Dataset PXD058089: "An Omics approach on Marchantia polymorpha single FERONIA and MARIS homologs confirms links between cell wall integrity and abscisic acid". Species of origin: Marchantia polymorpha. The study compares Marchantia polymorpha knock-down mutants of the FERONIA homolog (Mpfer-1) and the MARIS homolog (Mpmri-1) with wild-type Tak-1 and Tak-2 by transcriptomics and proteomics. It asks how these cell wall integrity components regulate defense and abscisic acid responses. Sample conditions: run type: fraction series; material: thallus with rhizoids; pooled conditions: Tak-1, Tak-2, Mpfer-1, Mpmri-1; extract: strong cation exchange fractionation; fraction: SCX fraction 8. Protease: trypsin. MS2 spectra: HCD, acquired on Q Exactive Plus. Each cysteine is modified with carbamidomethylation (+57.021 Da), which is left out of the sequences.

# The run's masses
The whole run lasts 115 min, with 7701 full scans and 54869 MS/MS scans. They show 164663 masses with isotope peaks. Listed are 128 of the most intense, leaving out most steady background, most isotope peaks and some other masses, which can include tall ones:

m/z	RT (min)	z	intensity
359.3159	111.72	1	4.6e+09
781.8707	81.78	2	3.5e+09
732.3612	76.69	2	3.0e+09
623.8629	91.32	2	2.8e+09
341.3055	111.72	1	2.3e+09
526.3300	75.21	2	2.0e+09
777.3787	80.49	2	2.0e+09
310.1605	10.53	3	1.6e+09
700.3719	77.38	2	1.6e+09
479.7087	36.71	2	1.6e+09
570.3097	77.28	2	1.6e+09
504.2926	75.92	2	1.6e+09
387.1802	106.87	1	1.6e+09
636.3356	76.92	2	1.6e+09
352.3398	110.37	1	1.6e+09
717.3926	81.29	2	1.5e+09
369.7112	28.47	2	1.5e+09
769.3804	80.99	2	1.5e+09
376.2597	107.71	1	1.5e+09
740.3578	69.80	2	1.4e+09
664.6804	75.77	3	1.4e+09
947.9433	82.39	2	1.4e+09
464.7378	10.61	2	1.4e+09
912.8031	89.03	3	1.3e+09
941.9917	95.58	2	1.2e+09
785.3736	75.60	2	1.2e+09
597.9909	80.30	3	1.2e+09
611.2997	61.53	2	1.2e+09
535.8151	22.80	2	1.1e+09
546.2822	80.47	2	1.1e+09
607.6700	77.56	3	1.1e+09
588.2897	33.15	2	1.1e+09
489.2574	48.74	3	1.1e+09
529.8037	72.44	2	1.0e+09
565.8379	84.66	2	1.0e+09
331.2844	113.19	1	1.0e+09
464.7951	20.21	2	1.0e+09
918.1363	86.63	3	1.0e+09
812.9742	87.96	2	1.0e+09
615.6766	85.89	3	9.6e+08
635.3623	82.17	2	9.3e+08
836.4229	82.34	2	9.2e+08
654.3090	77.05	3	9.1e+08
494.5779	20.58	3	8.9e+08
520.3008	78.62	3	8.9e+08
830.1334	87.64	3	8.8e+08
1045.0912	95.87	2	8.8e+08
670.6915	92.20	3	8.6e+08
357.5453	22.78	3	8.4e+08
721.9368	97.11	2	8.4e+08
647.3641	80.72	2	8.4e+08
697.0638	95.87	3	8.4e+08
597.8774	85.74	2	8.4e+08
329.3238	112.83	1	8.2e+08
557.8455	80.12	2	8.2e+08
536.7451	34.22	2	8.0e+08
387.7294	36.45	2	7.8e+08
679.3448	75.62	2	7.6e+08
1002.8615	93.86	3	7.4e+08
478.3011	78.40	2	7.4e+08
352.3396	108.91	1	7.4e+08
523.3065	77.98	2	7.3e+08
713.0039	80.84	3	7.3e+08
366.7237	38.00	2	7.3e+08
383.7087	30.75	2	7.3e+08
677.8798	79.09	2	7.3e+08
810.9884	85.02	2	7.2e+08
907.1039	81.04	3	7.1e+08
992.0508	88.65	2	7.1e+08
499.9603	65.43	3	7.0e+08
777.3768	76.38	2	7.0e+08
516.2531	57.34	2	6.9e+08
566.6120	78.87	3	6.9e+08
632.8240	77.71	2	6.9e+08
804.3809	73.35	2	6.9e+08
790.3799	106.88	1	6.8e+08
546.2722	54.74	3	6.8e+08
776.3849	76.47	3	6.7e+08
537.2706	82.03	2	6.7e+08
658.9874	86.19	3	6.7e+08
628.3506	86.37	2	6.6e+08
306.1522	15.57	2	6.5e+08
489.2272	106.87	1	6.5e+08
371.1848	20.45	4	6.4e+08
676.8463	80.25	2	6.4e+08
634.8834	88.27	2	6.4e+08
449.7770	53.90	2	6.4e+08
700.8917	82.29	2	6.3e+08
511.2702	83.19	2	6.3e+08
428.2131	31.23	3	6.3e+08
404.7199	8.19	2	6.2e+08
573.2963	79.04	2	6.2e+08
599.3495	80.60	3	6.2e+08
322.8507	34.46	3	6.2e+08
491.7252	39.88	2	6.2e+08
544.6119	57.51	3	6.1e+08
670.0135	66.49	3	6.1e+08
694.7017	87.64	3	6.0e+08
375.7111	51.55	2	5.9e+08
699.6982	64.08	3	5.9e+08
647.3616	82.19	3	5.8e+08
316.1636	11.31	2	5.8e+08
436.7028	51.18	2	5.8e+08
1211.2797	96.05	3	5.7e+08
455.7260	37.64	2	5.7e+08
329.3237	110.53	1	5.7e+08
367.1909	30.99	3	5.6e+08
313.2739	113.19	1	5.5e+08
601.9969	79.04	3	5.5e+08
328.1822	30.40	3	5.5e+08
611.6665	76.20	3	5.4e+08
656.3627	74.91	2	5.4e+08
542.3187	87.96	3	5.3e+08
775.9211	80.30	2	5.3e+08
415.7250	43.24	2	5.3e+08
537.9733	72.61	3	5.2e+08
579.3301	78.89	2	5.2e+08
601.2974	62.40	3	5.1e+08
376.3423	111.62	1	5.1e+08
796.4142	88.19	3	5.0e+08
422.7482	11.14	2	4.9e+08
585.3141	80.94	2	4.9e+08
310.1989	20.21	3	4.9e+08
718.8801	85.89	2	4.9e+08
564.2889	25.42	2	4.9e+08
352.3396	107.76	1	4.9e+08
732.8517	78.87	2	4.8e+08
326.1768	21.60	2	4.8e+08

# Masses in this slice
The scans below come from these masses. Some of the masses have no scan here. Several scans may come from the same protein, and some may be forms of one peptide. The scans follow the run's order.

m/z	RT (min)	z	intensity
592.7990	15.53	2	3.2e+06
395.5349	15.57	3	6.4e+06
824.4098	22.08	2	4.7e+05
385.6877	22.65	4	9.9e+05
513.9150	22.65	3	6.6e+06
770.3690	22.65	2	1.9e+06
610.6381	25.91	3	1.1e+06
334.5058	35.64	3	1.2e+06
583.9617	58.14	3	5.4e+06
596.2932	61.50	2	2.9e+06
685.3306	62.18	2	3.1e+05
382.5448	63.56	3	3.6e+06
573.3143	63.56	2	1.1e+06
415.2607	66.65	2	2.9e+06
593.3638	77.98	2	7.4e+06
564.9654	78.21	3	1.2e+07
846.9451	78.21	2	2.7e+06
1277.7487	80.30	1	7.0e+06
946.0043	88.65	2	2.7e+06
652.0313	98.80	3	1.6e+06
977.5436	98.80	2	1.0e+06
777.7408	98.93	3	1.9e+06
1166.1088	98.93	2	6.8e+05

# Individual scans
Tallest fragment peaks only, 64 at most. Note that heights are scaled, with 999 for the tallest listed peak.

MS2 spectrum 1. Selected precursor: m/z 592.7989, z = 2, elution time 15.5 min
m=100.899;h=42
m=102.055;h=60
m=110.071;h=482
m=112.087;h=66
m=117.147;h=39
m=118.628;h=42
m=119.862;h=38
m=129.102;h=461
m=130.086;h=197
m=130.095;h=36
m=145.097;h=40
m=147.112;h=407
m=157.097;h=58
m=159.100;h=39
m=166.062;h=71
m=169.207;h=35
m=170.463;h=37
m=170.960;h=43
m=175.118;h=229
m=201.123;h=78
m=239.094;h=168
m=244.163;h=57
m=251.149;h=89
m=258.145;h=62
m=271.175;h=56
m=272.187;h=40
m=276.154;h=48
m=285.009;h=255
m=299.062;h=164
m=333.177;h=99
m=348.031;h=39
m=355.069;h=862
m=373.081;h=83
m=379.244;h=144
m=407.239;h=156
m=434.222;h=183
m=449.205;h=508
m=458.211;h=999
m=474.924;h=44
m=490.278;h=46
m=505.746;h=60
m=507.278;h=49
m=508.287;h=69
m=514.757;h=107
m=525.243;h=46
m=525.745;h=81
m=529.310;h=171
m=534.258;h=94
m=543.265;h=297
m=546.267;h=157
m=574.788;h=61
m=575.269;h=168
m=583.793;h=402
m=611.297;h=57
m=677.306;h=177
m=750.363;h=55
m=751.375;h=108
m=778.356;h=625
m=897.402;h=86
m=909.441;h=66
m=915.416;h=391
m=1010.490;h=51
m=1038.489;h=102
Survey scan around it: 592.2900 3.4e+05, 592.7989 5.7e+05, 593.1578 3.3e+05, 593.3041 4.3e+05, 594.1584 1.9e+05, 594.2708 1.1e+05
Hits:
  VGIHTNETGEK	confident
Protein: DUF1279 domain-containing protein (AXG93_2834s1140, A0A176WH01)
Annotated peaks:
- Imm-E, 102.06
- Imm-H, 110.07
- a2, 129.10
- y1-NH3, 130.09
- y1, 147.11
- b2, 157.10
- int IH, 251.15
- y2-H2O, 258.15
- y2, 276.15
- y3, 333.18
- a4, 379.24
- b4, 407.24
- y4, 434.22
- y8-H2O++, 449.21
- y8++, 458.21
- b5-H2O, 490.28
- y9-H2O++, 505.75
- b5, 508.29
- y9++, 514.76
- y10-H2O++, 534.26
- y10++, 543.27
- precursor-H2O++, 583.79
- y6, 677.31
- b7, 751.38
- y7, 778.36
- y8-H2O, 897.40
- b9, 909.44
- y8, 915.42
- y9-H2O, 1010.49
- b10, 1038.49

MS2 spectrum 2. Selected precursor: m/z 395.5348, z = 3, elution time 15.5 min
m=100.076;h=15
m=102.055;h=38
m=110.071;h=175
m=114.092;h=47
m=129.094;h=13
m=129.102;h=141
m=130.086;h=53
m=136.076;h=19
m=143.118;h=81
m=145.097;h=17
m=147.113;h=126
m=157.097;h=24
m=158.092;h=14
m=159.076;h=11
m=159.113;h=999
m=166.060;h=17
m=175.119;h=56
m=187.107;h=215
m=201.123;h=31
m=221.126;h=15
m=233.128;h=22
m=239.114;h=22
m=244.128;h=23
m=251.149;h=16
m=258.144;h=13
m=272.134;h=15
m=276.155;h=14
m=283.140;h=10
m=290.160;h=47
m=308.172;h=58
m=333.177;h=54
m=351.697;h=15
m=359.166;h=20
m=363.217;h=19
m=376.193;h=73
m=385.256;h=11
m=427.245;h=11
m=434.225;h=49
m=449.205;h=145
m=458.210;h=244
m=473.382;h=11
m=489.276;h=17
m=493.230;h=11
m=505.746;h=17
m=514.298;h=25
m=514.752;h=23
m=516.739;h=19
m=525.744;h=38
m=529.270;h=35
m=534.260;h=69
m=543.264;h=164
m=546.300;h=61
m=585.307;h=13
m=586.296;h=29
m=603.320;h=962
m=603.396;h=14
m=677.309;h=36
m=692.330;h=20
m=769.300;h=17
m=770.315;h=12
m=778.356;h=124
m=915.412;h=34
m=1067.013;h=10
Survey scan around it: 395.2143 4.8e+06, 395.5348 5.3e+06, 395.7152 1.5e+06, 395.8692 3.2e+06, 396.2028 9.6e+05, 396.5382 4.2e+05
Same neutral mass as scan 1, in a different charge state and at about the same time. Shared peaks include scan 1's y3, y4, y6, y7, y8, y8++, y9++ and y10++.
Hits:
  VGIHTNETGEK	confident
Protein: DUF1279 domain-containing protein (AXG93_2834s1140, A0A176WH01)
Annotated peaks:
- Imm-E, 102.06
- Imm-H, 110.07
- a2, 129.10
- y1-NH3, 130.09
- y1, 147.11
- b2, 157.10
- y2-H2O, 258.14
- y2, 276.16
- int GIH, 308.17
- y3, 333.18
- b7++, 376.19
- y4, 434.23
- y8-H2O++, 449.21
- y8++, 458.21
- y9-H2O++, 505.75
- y9++, 514.75
- y10-H2O++, 534.26
- y10++, 543.26
- y6, 677.31
- y7, 778.36
- y8, 915.41
Likely interfering peptide: SVGGLSNR, charge 2, m/z 395.21; its peaks: y1 175.12, b2 187.11, b3 244.13, y4 489.28, y5 546.30, y6 603.32

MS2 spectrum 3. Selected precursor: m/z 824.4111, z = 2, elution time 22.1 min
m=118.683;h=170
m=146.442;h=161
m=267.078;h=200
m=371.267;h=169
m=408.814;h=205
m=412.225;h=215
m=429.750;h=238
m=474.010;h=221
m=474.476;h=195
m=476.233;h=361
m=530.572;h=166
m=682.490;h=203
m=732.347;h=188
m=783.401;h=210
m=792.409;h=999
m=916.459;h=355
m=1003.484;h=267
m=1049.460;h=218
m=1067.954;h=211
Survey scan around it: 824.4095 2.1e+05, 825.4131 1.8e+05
Hits:
  GASSLTQSPSQKPGM(ox)R	possible
Protein: UVR domain-containing protein (AXG93_1040s1440, A0A176VF56), if the peptide is right
Annotated peaks:
- y4, 476.23
- b8, 732.35
- precursor-CH4SO++, 792.41
- y8, 916.46
- y9, 1003.48

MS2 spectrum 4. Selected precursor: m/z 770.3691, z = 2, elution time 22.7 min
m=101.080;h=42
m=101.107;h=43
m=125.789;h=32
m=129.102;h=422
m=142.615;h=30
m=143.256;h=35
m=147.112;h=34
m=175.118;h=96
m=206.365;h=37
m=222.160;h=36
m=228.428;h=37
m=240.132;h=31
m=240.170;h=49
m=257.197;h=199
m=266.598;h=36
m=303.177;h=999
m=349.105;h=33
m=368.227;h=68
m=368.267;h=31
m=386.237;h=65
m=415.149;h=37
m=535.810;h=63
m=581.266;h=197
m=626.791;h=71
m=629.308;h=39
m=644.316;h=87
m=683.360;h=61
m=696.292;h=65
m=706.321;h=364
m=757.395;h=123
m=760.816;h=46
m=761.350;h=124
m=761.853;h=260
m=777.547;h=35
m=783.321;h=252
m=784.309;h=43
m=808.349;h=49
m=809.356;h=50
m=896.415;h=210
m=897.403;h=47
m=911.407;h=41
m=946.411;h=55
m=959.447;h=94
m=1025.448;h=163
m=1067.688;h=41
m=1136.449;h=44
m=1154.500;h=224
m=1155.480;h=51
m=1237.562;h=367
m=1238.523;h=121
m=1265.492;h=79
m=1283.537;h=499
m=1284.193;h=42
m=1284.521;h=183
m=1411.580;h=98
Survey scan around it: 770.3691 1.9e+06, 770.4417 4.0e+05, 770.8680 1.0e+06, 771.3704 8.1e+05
Hits:
  KKEEEISDYDQR	confident
Protein: UVR domain-containing protein (AXG93_1040s1440, A0A176VF56)
Annotated peaks:
- a1, 101.11
- y1, 175.12
- b2-NH3, 240.17
- b2, 257.20
- y2, 303.18
- b3-H2O, 368.23
- b3, 386.24
- y4, 581.27
- b5, 644.32
- y5, 696.29
- y11++, 706.32
- b6, 757.40
- precursor-H2O++, 761.35
- precursor-NH3++, 761.85
- y6, 783.32
- y7, 896.42
- y8, 1025.45
- y9, 1154.50
- b10, 1237.56
- y10, 1283.54

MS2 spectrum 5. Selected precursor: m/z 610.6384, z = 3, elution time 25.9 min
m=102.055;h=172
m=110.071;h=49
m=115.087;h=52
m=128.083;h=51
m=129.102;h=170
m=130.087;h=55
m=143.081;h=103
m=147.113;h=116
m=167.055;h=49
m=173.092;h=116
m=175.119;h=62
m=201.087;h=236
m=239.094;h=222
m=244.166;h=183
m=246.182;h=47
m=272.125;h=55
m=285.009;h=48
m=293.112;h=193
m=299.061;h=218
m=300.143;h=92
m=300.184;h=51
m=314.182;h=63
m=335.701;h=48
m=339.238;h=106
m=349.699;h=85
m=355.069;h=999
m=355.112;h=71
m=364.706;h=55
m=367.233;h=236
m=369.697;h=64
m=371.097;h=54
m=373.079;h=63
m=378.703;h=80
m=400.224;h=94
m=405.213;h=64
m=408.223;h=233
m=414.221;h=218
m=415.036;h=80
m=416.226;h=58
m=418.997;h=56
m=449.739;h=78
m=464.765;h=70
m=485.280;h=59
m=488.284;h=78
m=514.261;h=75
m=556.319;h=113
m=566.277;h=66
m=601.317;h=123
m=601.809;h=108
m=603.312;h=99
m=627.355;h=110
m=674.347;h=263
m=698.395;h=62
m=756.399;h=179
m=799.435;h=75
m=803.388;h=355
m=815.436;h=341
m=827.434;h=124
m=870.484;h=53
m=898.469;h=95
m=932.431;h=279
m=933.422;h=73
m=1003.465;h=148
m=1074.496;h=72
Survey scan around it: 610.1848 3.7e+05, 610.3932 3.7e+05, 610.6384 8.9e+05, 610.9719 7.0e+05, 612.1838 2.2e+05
Hits:
  RKAEAAEAAEEADNGAVK	confident
Protein: Nop domain-containing protein (AXG93_3105s1200, A0A176WKQ4)
Annotated peaks:
- Imm-E, 102.06
- y1-H2O, 129.10
- y1-NH3, 130.09
- y1, 147.11
- y2, 246.18
- int AEA, 272.13
- b6++, 314.18
- b7-H2O++, 369.70
- b7++, 378.70
- b8-H2O++, 405.21
- b8++, 414.22
- b9++, 449.74
- b4, 485.28
- y5, 488.28
- b10++, 514.26
- b5, 556.32
- y6, 603.31
- b6, 627.36
- y7, 674.35
- b7, 756.40
- a8, 799.44
- y8, 803.39
- b8, 827.43
- b9, 898.47
- y9, 932.43
- y10, 1003.47
- y11, 1074.50

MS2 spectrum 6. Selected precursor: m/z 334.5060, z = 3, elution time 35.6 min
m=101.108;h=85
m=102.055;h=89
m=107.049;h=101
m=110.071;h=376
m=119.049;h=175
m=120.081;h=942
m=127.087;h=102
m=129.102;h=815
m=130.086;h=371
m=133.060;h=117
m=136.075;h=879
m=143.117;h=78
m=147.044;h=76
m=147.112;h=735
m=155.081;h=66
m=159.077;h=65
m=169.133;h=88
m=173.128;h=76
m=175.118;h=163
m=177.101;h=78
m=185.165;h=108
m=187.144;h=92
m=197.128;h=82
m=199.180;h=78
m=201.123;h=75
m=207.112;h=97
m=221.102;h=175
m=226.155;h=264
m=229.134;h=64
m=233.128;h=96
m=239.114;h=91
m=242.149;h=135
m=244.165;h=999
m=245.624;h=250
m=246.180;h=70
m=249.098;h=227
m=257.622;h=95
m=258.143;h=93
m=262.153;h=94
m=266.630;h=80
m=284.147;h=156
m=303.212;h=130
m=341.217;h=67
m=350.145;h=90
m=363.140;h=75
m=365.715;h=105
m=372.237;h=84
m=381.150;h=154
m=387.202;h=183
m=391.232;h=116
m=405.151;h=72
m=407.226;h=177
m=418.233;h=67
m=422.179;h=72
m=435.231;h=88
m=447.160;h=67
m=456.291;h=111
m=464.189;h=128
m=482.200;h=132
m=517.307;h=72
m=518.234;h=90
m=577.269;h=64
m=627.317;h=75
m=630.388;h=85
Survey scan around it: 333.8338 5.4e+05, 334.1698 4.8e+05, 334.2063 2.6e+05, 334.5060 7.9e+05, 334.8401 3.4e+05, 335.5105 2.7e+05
Hits: no confident match

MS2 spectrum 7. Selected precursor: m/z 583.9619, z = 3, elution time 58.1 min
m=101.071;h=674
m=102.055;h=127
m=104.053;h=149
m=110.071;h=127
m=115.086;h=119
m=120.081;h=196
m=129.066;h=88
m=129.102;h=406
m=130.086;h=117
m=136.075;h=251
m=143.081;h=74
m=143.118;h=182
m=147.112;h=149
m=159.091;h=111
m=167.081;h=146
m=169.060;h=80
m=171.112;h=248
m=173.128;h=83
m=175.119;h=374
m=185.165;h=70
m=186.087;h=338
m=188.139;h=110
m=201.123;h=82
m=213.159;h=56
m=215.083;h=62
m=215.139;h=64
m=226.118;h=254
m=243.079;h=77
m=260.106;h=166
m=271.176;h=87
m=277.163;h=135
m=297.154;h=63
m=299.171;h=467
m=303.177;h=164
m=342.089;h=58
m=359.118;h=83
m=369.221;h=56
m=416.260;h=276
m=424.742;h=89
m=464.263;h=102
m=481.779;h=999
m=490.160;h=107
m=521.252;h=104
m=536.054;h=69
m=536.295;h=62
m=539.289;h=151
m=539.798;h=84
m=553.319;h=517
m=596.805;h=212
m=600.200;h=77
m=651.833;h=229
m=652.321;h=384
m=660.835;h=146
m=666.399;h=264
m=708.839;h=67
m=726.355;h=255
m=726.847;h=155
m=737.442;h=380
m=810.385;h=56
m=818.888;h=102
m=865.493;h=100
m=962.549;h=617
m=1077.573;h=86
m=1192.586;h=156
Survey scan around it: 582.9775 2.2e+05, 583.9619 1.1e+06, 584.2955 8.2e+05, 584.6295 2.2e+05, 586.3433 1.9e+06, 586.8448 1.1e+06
Hits:
  LGQMQDDPQALHLQR	confident
Protein: MPN domain-containing protein (Mp_6g07290, A0AAF6BPG6)
Annotated peaks:
- Imm-Q, 101.07
- Imm-M, 104.05
- Imm-H, 110.07
- a2, 143.12
- b2, 171.11
- y1, 175.12
- int GQ, 186.09
- int PQ, 226.12
- int QM, 260.11
- a3, 271.18
- y4++, 277.16
- int PQA, 297.15
- b3, 299.17
- y2, 303.18
- int QDD, 359.12
- y6++, 369.22
- y3, 416.26
- y7-NH3++, 424.74
- y8++, 481.78
- int MQDD, 490.16
- y4-NH3, 536.30
- y9++, 539.29
- y4, 553.32
- y10++, 596.81
- y11-H2O++, 651.83
- y11-NH3++, 652.32
- y11++, 660.84
- y5, 666.40
- y12++, 726.36
- y6, 737.44
- y14-NH3++, 810.39
- y14++, 818.89
- y7, 865.49
- y8, 962.55
- y9, 1077.57

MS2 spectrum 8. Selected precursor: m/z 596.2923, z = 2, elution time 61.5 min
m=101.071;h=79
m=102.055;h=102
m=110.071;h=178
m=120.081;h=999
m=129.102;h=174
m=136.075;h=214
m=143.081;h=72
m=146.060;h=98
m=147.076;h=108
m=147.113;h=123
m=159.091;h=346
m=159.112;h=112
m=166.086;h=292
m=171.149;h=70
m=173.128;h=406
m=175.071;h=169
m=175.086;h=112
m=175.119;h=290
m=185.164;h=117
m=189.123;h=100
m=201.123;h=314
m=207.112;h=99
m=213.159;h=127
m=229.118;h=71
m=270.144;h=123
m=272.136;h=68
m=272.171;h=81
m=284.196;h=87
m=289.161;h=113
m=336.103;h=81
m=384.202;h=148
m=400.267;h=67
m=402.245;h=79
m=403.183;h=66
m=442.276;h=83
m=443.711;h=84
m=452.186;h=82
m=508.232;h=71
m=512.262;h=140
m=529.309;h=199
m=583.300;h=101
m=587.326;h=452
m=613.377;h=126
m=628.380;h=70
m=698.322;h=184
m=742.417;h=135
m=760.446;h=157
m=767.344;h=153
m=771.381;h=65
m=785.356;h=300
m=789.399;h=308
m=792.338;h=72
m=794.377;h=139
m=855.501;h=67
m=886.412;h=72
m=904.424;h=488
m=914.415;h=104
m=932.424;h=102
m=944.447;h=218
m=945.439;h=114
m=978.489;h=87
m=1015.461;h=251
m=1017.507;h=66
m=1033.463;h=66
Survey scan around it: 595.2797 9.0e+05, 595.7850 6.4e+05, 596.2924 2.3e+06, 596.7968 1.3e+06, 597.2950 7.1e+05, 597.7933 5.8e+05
Hits:
  SSIDW(ox)GQINR	probable
Protein: Uncharacterized protein (AXG93_2587s1150, A0A176WQK5)
Annotated peaks:
- Imm-Q, 101.07
- a2, 147.08
- Imm-W, 159.09
- b2, 175.07
- y1, 175.12
- b3-H2O, 270.14
- y2-NH3, 272.14
- y2, 289.16
- y3, 402.25
- b4, 403.18
- y7-H2O++, 443.71
- y5, 587.33
- y6, 789.40
- y7, 904.42
- y8, 1017.51

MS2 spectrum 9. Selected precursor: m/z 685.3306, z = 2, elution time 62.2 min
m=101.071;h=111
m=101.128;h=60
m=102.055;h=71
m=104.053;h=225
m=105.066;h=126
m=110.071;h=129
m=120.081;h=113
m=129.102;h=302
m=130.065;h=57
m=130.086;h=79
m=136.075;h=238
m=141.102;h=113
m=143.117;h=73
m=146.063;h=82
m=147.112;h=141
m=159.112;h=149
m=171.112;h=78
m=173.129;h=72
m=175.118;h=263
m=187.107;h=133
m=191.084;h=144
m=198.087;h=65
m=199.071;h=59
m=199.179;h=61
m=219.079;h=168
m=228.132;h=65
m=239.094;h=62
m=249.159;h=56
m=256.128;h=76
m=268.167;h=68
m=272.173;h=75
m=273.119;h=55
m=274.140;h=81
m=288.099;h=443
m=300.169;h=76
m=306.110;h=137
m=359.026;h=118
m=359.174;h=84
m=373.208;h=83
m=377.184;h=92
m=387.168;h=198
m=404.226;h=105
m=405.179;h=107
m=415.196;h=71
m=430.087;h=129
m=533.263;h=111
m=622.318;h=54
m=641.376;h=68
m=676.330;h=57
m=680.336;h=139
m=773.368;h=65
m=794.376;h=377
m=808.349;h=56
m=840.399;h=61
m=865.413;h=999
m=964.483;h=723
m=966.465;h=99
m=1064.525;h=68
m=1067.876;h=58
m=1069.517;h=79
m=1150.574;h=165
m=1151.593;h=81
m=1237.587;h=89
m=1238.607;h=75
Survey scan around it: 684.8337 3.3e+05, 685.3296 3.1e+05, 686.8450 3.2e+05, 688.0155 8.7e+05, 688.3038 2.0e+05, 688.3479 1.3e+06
Hits:
  MSSVVANFETQR with an M+1 precursor	probable
Protein: UVR domain-containing protein (AXG93_1040s1440, A0A176VF56)
Annotated peaks:
- Imm-Q, 101.07
- Imm-E, 102.06
- Imm-M, 104.05
- Imm-F, 120.08
- int VA-CO, 143.12
- int SV-CO, 159.11
- int VA, 171.11
- y1, 175.12
- int SV, 187.11
- a2, 191.08
- b2, 219.08
- int SSV-H2O, 256.13
- int SSV, 274.14
- b3-H2O, 288.10
- b3, 306.11
- int SSVV, 373.21
- a4, 377.18
- b4-H2O, 387.17
- y3, 404.23
- b4, 405.18
- y4, 533.26
- y5, 680.34
- y6, 794.38
- y7, 865.41
- y8, 964.48
- y10, 1150.57

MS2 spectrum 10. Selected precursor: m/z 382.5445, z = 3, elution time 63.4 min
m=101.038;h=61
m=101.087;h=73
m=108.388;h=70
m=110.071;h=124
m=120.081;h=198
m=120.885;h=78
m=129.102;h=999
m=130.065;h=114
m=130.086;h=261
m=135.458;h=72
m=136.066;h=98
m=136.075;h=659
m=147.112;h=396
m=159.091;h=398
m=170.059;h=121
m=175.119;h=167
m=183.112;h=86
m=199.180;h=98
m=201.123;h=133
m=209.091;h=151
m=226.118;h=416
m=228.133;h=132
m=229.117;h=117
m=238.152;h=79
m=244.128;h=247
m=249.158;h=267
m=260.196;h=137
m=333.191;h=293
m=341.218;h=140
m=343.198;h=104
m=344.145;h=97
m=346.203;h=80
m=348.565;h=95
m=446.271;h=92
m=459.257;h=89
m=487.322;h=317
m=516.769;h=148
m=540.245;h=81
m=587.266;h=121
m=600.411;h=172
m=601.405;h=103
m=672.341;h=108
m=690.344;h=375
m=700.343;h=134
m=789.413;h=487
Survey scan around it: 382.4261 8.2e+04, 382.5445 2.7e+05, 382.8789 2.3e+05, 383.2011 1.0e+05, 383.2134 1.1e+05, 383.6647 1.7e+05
Hits:
  LDKVEDLWK	confident
Protein: Nop domain-containing protein (AXG93_3105s1200, A0A176WKQ4)
Annotated peaks:
- y1-H2O, 129.10
- y1-NH3, 130.09
- y1, 147.11
- Imm-W, 159.09
- a2, 201.12
- b2, 229.12
- y2, 333.19
- int DKV, 343.20
- int VED, 344.15
- y3, 446.27
- y7++, 459.26
- y8++, 516.77
- y5, 690.34
- b6, 700.34
- y6, 789.41

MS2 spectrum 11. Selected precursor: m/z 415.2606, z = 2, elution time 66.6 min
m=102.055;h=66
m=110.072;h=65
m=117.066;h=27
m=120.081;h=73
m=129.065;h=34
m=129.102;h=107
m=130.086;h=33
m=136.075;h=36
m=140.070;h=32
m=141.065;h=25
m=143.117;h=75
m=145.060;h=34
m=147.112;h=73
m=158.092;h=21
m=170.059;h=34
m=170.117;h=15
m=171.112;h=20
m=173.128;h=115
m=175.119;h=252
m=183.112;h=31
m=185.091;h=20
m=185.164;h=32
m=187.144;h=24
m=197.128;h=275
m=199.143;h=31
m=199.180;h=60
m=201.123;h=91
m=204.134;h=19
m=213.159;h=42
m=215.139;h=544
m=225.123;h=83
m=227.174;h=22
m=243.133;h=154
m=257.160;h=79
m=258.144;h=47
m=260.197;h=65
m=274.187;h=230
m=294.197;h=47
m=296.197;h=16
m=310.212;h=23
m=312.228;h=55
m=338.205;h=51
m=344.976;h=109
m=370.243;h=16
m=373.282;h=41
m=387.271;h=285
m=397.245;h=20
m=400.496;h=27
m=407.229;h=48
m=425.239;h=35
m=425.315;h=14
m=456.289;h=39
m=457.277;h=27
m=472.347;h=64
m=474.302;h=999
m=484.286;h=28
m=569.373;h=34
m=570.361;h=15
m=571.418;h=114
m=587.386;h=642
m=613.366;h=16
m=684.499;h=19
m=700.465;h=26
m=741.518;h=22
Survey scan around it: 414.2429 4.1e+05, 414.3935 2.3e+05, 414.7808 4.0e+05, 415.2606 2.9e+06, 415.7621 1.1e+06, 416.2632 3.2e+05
Hits:
  ELLSLVR	likely
  ELLSIVR	unlikely
Protein: UVR domain-containing protein (AXG93_1040s1440, A0A176VF56)
Annotated peaks (first sequence):
- a1, 102.06
- y1-NH3, 158.09
- int LS-CO, 173.13
- y1, 175.12
- int LS-H2O, 183.11
- int LV-CO, 185.16
- int LL-CO, 199.18
- int LS, 201.12
- int LV, 213.16
- a2, 215.14
- b2-H2O, 225.12
- int LL, 227.17
- b2, 243.13
- y2-NH3, 257.16
- y2, 274.19
- y5++, 294.20
- b3-H2O, 338.21
- y3-NH3, 370.24
- y3, 387.27
- b4-H2O, 425.24
- y4-H2O, 456.29
- y4-NH3, 457.28
- y4, 474.30
- y5-H2O, 569.37
- y5-NH3, 570.36
- y5, 587.39
- y6, 700.47
Likely interfering peptide: SGIVVILK, charge 2, m/z 414.78; its peaks: b2 145.06, y1 147.11, b3 258.14, y2 260.20, y3 373.28, y4 472.35, y5 571.42, y6 684.50, y7 741.52

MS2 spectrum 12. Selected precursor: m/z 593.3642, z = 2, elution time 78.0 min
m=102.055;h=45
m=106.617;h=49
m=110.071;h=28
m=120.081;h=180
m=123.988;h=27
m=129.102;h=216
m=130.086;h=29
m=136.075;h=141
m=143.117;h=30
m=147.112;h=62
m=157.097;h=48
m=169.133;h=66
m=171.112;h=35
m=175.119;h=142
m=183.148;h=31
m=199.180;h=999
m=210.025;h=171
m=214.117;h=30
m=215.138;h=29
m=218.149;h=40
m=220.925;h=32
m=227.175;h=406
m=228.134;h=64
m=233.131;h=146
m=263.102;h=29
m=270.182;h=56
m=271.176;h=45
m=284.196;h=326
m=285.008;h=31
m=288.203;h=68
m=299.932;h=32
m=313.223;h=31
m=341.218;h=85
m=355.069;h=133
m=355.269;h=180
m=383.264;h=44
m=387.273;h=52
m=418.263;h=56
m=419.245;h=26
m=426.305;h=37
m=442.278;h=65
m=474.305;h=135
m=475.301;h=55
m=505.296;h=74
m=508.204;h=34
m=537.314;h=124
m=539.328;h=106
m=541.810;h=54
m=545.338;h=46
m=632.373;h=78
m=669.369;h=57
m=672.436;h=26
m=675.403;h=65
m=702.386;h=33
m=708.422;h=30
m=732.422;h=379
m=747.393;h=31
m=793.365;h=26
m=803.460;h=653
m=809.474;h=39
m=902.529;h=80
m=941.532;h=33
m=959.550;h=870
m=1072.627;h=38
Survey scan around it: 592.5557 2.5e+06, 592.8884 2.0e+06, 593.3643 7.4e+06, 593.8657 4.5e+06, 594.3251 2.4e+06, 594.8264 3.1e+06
Hits:
  LIGVAGGLSSLAK	confident
Protein: Nop domain-containing protein (AXG93_3102s1320, A0A176WAA2)
Annotated peaks:
- y1-H2O, 129.10
- y1-NH3, 130.09
- int IG-CO, 143.12
- y1, 147.11
- int GV, 157.10
- int IG, 171.11
- a2, 199.18
- y2, 218.15
- b2, 227.18
- int GVA, 228.13
- int IGV, 270.18
- b3, 284.20
- y3-H2O, 313.22
- int IGVA, 341.22
- a4, 355.27
- b4, 383.26
- y4, 418.26
- y5, 505.30
- y7, 675.40
- y8, 732.42
- y9, 803.46
- y10, 902.53
- y11-H2O, 941.53
- y11, 959.55
- y12, 1072.63

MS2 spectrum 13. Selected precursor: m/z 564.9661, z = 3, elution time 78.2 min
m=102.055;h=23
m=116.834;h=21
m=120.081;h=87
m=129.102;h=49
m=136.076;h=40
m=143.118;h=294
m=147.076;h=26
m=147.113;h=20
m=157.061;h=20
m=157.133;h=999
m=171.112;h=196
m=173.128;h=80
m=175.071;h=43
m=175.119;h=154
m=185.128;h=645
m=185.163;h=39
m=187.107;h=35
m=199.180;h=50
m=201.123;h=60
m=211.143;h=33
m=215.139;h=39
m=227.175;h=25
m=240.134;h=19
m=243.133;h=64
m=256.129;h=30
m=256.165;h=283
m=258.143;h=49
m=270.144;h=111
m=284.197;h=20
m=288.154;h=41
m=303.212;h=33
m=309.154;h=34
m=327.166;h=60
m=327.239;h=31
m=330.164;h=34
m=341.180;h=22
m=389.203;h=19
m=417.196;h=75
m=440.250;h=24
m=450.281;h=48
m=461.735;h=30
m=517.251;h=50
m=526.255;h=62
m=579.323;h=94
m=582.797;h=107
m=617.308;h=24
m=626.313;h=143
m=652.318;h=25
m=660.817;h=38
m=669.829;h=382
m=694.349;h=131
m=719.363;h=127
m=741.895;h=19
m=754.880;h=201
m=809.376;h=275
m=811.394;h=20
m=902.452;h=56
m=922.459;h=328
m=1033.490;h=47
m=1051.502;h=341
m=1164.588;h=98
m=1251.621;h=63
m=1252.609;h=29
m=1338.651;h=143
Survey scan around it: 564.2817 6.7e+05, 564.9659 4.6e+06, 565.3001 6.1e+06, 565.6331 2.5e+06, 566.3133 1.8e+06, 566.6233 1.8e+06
Hits:
  ALAVSSLELDDEFKR	confident
Protein: UVR domain-containing protein (AXG93_1040s1440, A0A176VF56)
Annotated peaks:
- Imm-E, 102.06
- Imm-F, 120.08
- int AV-CO, 143.12
- int SS-CO, 147.08
- int SS-H2O, 157.06
- a2, 157.13
- int AV, 171.11
- int SL-CO, 173.13
- int SS, 175.07
- y1, 175.12
- b2, 185.13
- int VS, 187.11
- int SL, 201.12
- int LE-CO, 215.14
- int AVS-H2O, 240.13
- int LE, 243.13
- b3, 256.17
- int AVS, 258.14
- int SSL-H2O, 270.14
- int LAV, 284.20
- int SSL, 288.15
- y2, 303.21
- int SLE, 330.16
- int SSLE, 417.20
- y3, 450.28
- y7++, 461.74
- y8-H2O++, 517.25
- y8++, 526.26
- y4, 579.32
- y9++, 582.80
- y10-H2O++, 617.31
- y10++, 626.31
- y11-H2O++, 660.82
- y11++, 669.83
- y5, 694.35
- y12++, 719.36
- y13++, 754.88
- y6, 809.38
- y7, 922.46
- y8-H2O, 1033.49
- y8, 1051.50
- y9, 1164.59
- y10, 1251.62
- y11, 1338.65

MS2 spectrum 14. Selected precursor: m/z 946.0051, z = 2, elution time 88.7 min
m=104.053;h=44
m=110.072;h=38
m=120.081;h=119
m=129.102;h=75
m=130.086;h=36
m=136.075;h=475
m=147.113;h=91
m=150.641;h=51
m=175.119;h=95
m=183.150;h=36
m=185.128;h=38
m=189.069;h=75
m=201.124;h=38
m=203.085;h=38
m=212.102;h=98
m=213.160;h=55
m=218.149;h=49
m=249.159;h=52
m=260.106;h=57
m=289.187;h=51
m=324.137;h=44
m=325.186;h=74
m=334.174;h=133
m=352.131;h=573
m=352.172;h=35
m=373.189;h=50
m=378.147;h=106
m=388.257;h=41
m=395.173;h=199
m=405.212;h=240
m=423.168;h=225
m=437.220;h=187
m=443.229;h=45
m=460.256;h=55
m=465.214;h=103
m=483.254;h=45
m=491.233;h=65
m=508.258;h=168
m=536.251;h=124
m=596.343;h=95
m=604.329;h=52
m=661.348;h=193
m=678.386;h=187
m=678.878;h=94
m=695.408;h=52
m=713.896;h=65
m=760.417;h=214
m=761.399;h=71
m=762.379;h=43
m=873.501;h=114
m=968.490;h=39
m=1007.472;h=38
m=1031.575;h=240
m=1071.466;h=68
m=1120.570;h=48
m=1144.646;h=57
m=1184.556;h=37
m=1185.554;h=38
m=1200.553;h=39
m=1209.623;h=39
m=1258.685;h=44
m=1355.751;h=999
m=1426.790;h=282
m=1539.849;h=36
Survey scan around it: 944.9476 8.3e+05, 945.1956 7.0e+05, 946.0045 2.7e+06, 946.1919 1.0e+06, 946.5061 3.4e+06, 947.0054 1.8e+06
Hits:
  MGYIAPNLSAIVGSEVAAK	confident
Protein: Nop domain-containing protein (AXG93_3102s1320, A0A176WAA2)
Annotated peaks:
- Imm-M, 104.05
- y1-H2O, 129.10
- y1-NH3, 130.09
- Imm-Y, 136.08
- y1, 147.11
- int IA, 185.13
- b2, 189.07
- y2-NH3, 201.12
- int PN, 212.10
- int IV, 213.16
- y2, 218.15
- y3, 289.19
- a3, 324.14
- int PNL, 325.19
- int GYI, 334.17
- b3, 352.13
- y4, 388.26
- int GYIA, 405.21
- a4, 437.22
- b4, 465.21
- int PNLSA, 483.25
- a5, 508.26
- b5, 536.25
- int PNLSAI, 596.34
- y6, 604.33
- y7, 661.35
- y14++, 678.39
- y15++, 713.90
- y8, 760.42
- y9, 873.50
- y11, 1031.58
- y12, 1144.65
- y13, 1258.69
- y14, 1355.75
- y15, 1426.79
- y16, 1539.85

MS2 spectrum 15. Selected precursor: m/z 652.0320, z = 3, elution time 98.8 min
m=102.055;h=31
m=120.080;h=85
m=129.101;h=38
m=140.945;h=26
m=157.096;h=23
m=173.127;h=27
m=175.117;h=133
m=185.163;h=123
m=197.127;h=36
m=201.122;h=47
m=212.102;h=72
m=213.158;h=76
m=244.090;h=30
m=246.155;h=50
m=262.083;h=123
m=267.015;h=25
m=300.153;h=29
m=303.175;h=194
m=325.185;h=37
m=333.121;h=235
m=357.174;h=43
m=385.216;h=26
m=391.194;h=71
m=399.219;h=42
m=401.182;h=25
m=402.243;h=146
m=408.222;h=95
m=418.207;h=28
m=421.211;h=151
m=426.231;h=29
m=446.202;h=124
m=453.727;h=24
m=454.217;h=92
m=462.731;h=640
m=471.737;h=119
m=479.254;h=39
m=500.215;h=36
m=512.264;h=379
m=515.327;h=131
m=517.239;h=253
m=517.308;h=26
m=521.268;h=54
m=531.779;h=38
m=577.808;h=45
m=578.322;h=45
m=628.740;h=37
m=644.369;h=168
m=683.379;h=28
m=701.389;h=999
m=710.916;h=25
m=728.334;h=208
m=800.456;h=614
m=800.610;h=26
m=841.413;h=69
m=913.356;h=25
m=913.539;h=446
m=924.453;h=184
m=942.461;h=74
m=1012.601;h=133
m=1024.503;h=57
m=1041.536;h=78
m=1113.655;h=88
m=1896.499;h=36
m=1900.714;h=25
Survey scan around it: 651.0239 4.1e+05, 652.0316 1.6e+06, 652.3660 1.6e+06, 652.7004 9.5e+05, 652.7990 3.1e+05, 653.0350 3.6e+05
Hits:
  M(ox)NAIAPNLTVLVGELVGAR	confident
Protein: Nop domain-containing protein (AXG93_3105s1200, A0A176WKQ4)
Annotated peaks:
- Imm-E, 102.06
- int VG-CO, 129.10
- int VG, 157.10
- int TV-CO, 173.13
- y1, 175.12
- int VL-CO, 185.16
- int TV, 201.12
- int PN, 212.10
- int VL, 213.16
- y2, 246.16
- b2, 262.08
- int GEL, 300.15
- y3, 303.18
- int PNL, 325.19
- b3, 333.12
- y4-NH3, 385.22
- int LVGE, 399.22
- y4, 402.24
- a4, 418.21
- int PNLT, 426.23
- b4, 446.20
- b5-NH3, 500.22
- y5, 515.33
- b5, 517.24
- y6, 644.37
- y7-H2O, 683.38
- y7, 701.39
- b7, 728.33
- y8, 800.46
- b8, 841.41
- y9, 913.54
- b9-H2O, 924.45
- b9, 942.46
- y10, 1012.60
- b10-NH3, 1024.50
- b10, 1041.54
- y11, 1113.66

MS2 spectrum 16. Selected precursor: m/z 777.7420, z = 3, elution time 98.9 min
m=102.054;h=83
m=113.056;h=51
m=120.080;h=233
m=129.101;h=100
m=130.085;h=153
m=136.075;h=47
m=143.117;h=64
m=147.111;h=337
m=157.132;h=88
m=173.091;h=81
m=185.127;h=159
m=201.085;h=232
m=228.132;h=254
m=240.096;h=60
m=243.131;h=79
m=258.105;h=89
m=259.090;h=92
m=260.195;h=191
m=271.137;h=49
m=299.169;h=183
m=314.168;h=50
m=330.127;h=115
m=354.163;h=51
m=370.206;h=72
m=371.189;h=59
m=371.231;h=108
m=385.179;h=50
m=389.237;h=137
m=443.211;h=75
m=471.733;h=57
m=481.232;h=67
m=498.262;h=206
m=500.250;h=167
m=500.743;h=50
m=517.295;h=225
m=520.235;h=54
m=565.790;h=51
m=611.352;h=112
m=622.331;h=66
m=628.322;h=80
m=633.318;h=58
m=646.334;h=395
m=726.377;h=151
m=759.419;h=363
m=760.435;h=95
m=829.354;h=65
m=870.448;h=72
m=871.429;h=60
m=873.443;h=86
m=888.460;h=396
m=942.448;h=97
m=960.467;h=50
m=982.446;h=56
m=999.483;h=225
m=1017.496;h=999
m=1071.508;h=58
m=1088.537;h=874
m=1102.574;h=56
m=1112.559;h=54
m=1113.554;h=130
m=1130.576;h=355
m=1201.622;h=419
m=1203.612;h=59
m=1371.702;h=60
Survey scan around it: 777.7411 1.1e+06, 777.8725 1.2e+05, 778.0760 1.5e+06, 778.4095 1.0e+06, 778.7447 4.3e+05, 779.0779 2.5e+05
Hits:
  INAAQLDFSGIIAEELEQELK	confident
Protein: Nop domain-containing protein (AXG93_3105s1200, A0A176WKQ4)
Annotated peaks:
- Imm-E, 102.05
- Imm-F, 120.08
- y1-H2O, 129.10
- y1-NH3, 130.09
- y1, 147.11
- int IA-CO, 157.13
- int AE-CO, 173.09
- int IA, 185.13
- int AE, 201.09
- b2, 228.13
- int EQ-H2O, 240.10
- int EL, 243.13
- int EQ, 258.11
- int EE, 259.09
- y2, 260.20
- int AAQ, 271.14
- b3, 299.17
- int IAE, 314.17
- int AEE, 330.13
- b4, 370.21
- int LEQ, 371.19
- y3-H2O, 371.23
- int NAAQ, 385.18
- y3, 389.24
- int IAEE, 443.21
- b5-NH3, 481.23
- b5, 498.26
- y8-H2O++, 500.25
- y8-NH3++, 500.74
- y4, 517.30
- b6, 611.35
- y5-H2O, 628.32
- y5, 646.33
- b7, 726.38
- y6, 759.42
- y7-H2O, 870.45
- y7-NH3, 871.43
- b8, 873.44
- y7, 888.46
- b9, 960.47
- b10-H2O, 999.48
- b10, 1017.50
- y9-NH3, 1071.51
- y9, 1088.54
- a11, 1102.57
- b11-H2O, 1112.56
- b11-NH3, 1113.55
- b11, 1130.58
- y10, 1201.62

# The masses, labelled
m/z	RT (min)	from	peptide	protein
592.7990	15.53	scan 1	VGIHTNETGEK	DUF1279 domain-containing protein (A0A176WH01)
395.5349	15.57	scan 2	VGIHTNETGEK	DUF1279 domain-containing protein (A0A176WH01)
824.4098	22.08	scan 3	GASSLTQSPSQKPGM(ox)R (uncertain)	UVR domain-containing protein (A0A176VF56), if the peptide is right
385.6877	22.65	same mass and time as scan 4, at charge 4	KKEEEISDYDQR	UVR domain-containing protein (A0A176VF56)
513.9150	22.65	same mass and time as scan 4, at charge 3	KKEEEISDYDQR	UVR domain-containing protein (A0A176VF56)
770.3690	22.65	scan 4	KKEEEISDYDQR	UVR domain-containing protein (A0A176VF56)
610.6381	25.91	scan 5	RKAEAAEAAEEADNGAVK	Nop domain-containing protein (A0A176WKQ4)
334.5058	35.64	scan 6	unlabelled	-
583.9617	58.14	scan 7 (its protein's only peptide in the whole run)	LGQMQDDPQALHLQR	MPN domain-containing protein (A0AAF6BPG6) (rests on one peptide)
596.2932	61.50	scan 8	SSIDW(ox)GQINR	Uncharacterized protein (A0A176WQK5)
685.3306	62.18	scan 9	MSSVVANFETQR with an M+1 precursor	UVR domain-containing protein (A0A176VF56)
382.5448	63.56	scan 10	LDKVEDLWK	Nop domain-containing protein (A0A176WKQ4)
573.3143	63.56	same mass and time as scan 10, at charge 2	LDKVEDLWK	Nop domain-containing protein (A0A176WKQ4)
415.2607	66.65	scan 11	ELLSLVR (I or L uncertain)	UVR domain-containing protein (A0A176VF56)
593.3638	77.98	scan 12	LIGVAGGLSSLAK	Nop domain-containing protein (A0A176WAA2)
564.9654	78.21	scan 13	ALAVSSLELDDEFKR	UVR domain-containing protein (A0A176VF56)
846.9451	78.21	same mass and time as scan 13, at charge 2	ALAVSSLELDDEFKR	UVR domain-containing protein (A0A176VF56)
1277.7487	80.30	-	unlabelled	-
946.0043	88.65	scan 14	MGYIAPNLSAIVGSEVAAK	Nop domain-containing protein (A0A176WAA2)
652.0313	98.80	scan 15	M(ox)NAIAPNLTVLVGELVGAR	Nop domain-containing protein (A0A176WKQ4)
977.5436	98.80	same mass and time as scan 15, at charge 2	M(ox)NAIAPNLTVLVGELVGAR	Nop domain-containing protein (A0A176WKQ4)
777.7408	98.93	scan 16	INAAQLDFSGIIAEELEQELK	Nop domain-containing protein (A0A176WKQ4)
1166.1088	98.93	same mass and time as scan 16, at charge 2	INAAQLDFSGIIAEELEQELK	Nop domain-containing protein (A0A176WKQ4)

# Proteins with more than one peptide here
- Scans 4, 9, 11 and 13: 4 peptides of UVR domain-containing protein (AXG93_1040s1440, A0A176VF56). These scans cover residues 678-696, 704-715 and 724-738 of its 1033 residues. Scan 3 may belong here too.
- Scans 5, 10, 15 and 16: 4 peptides of Nop domain-containing protein (AXG93_3105s1200, A0A176WKQ4). These scans cover residues 120-128, 311-331, 375-393 and 605-622 of its 634 residues.
- Scans 12 and 14: 2 peptides of Nop domain-containing protein (AXG93_3102s1320, A0A176WAA2). These scans cover residues 250-281 of its 521 residues.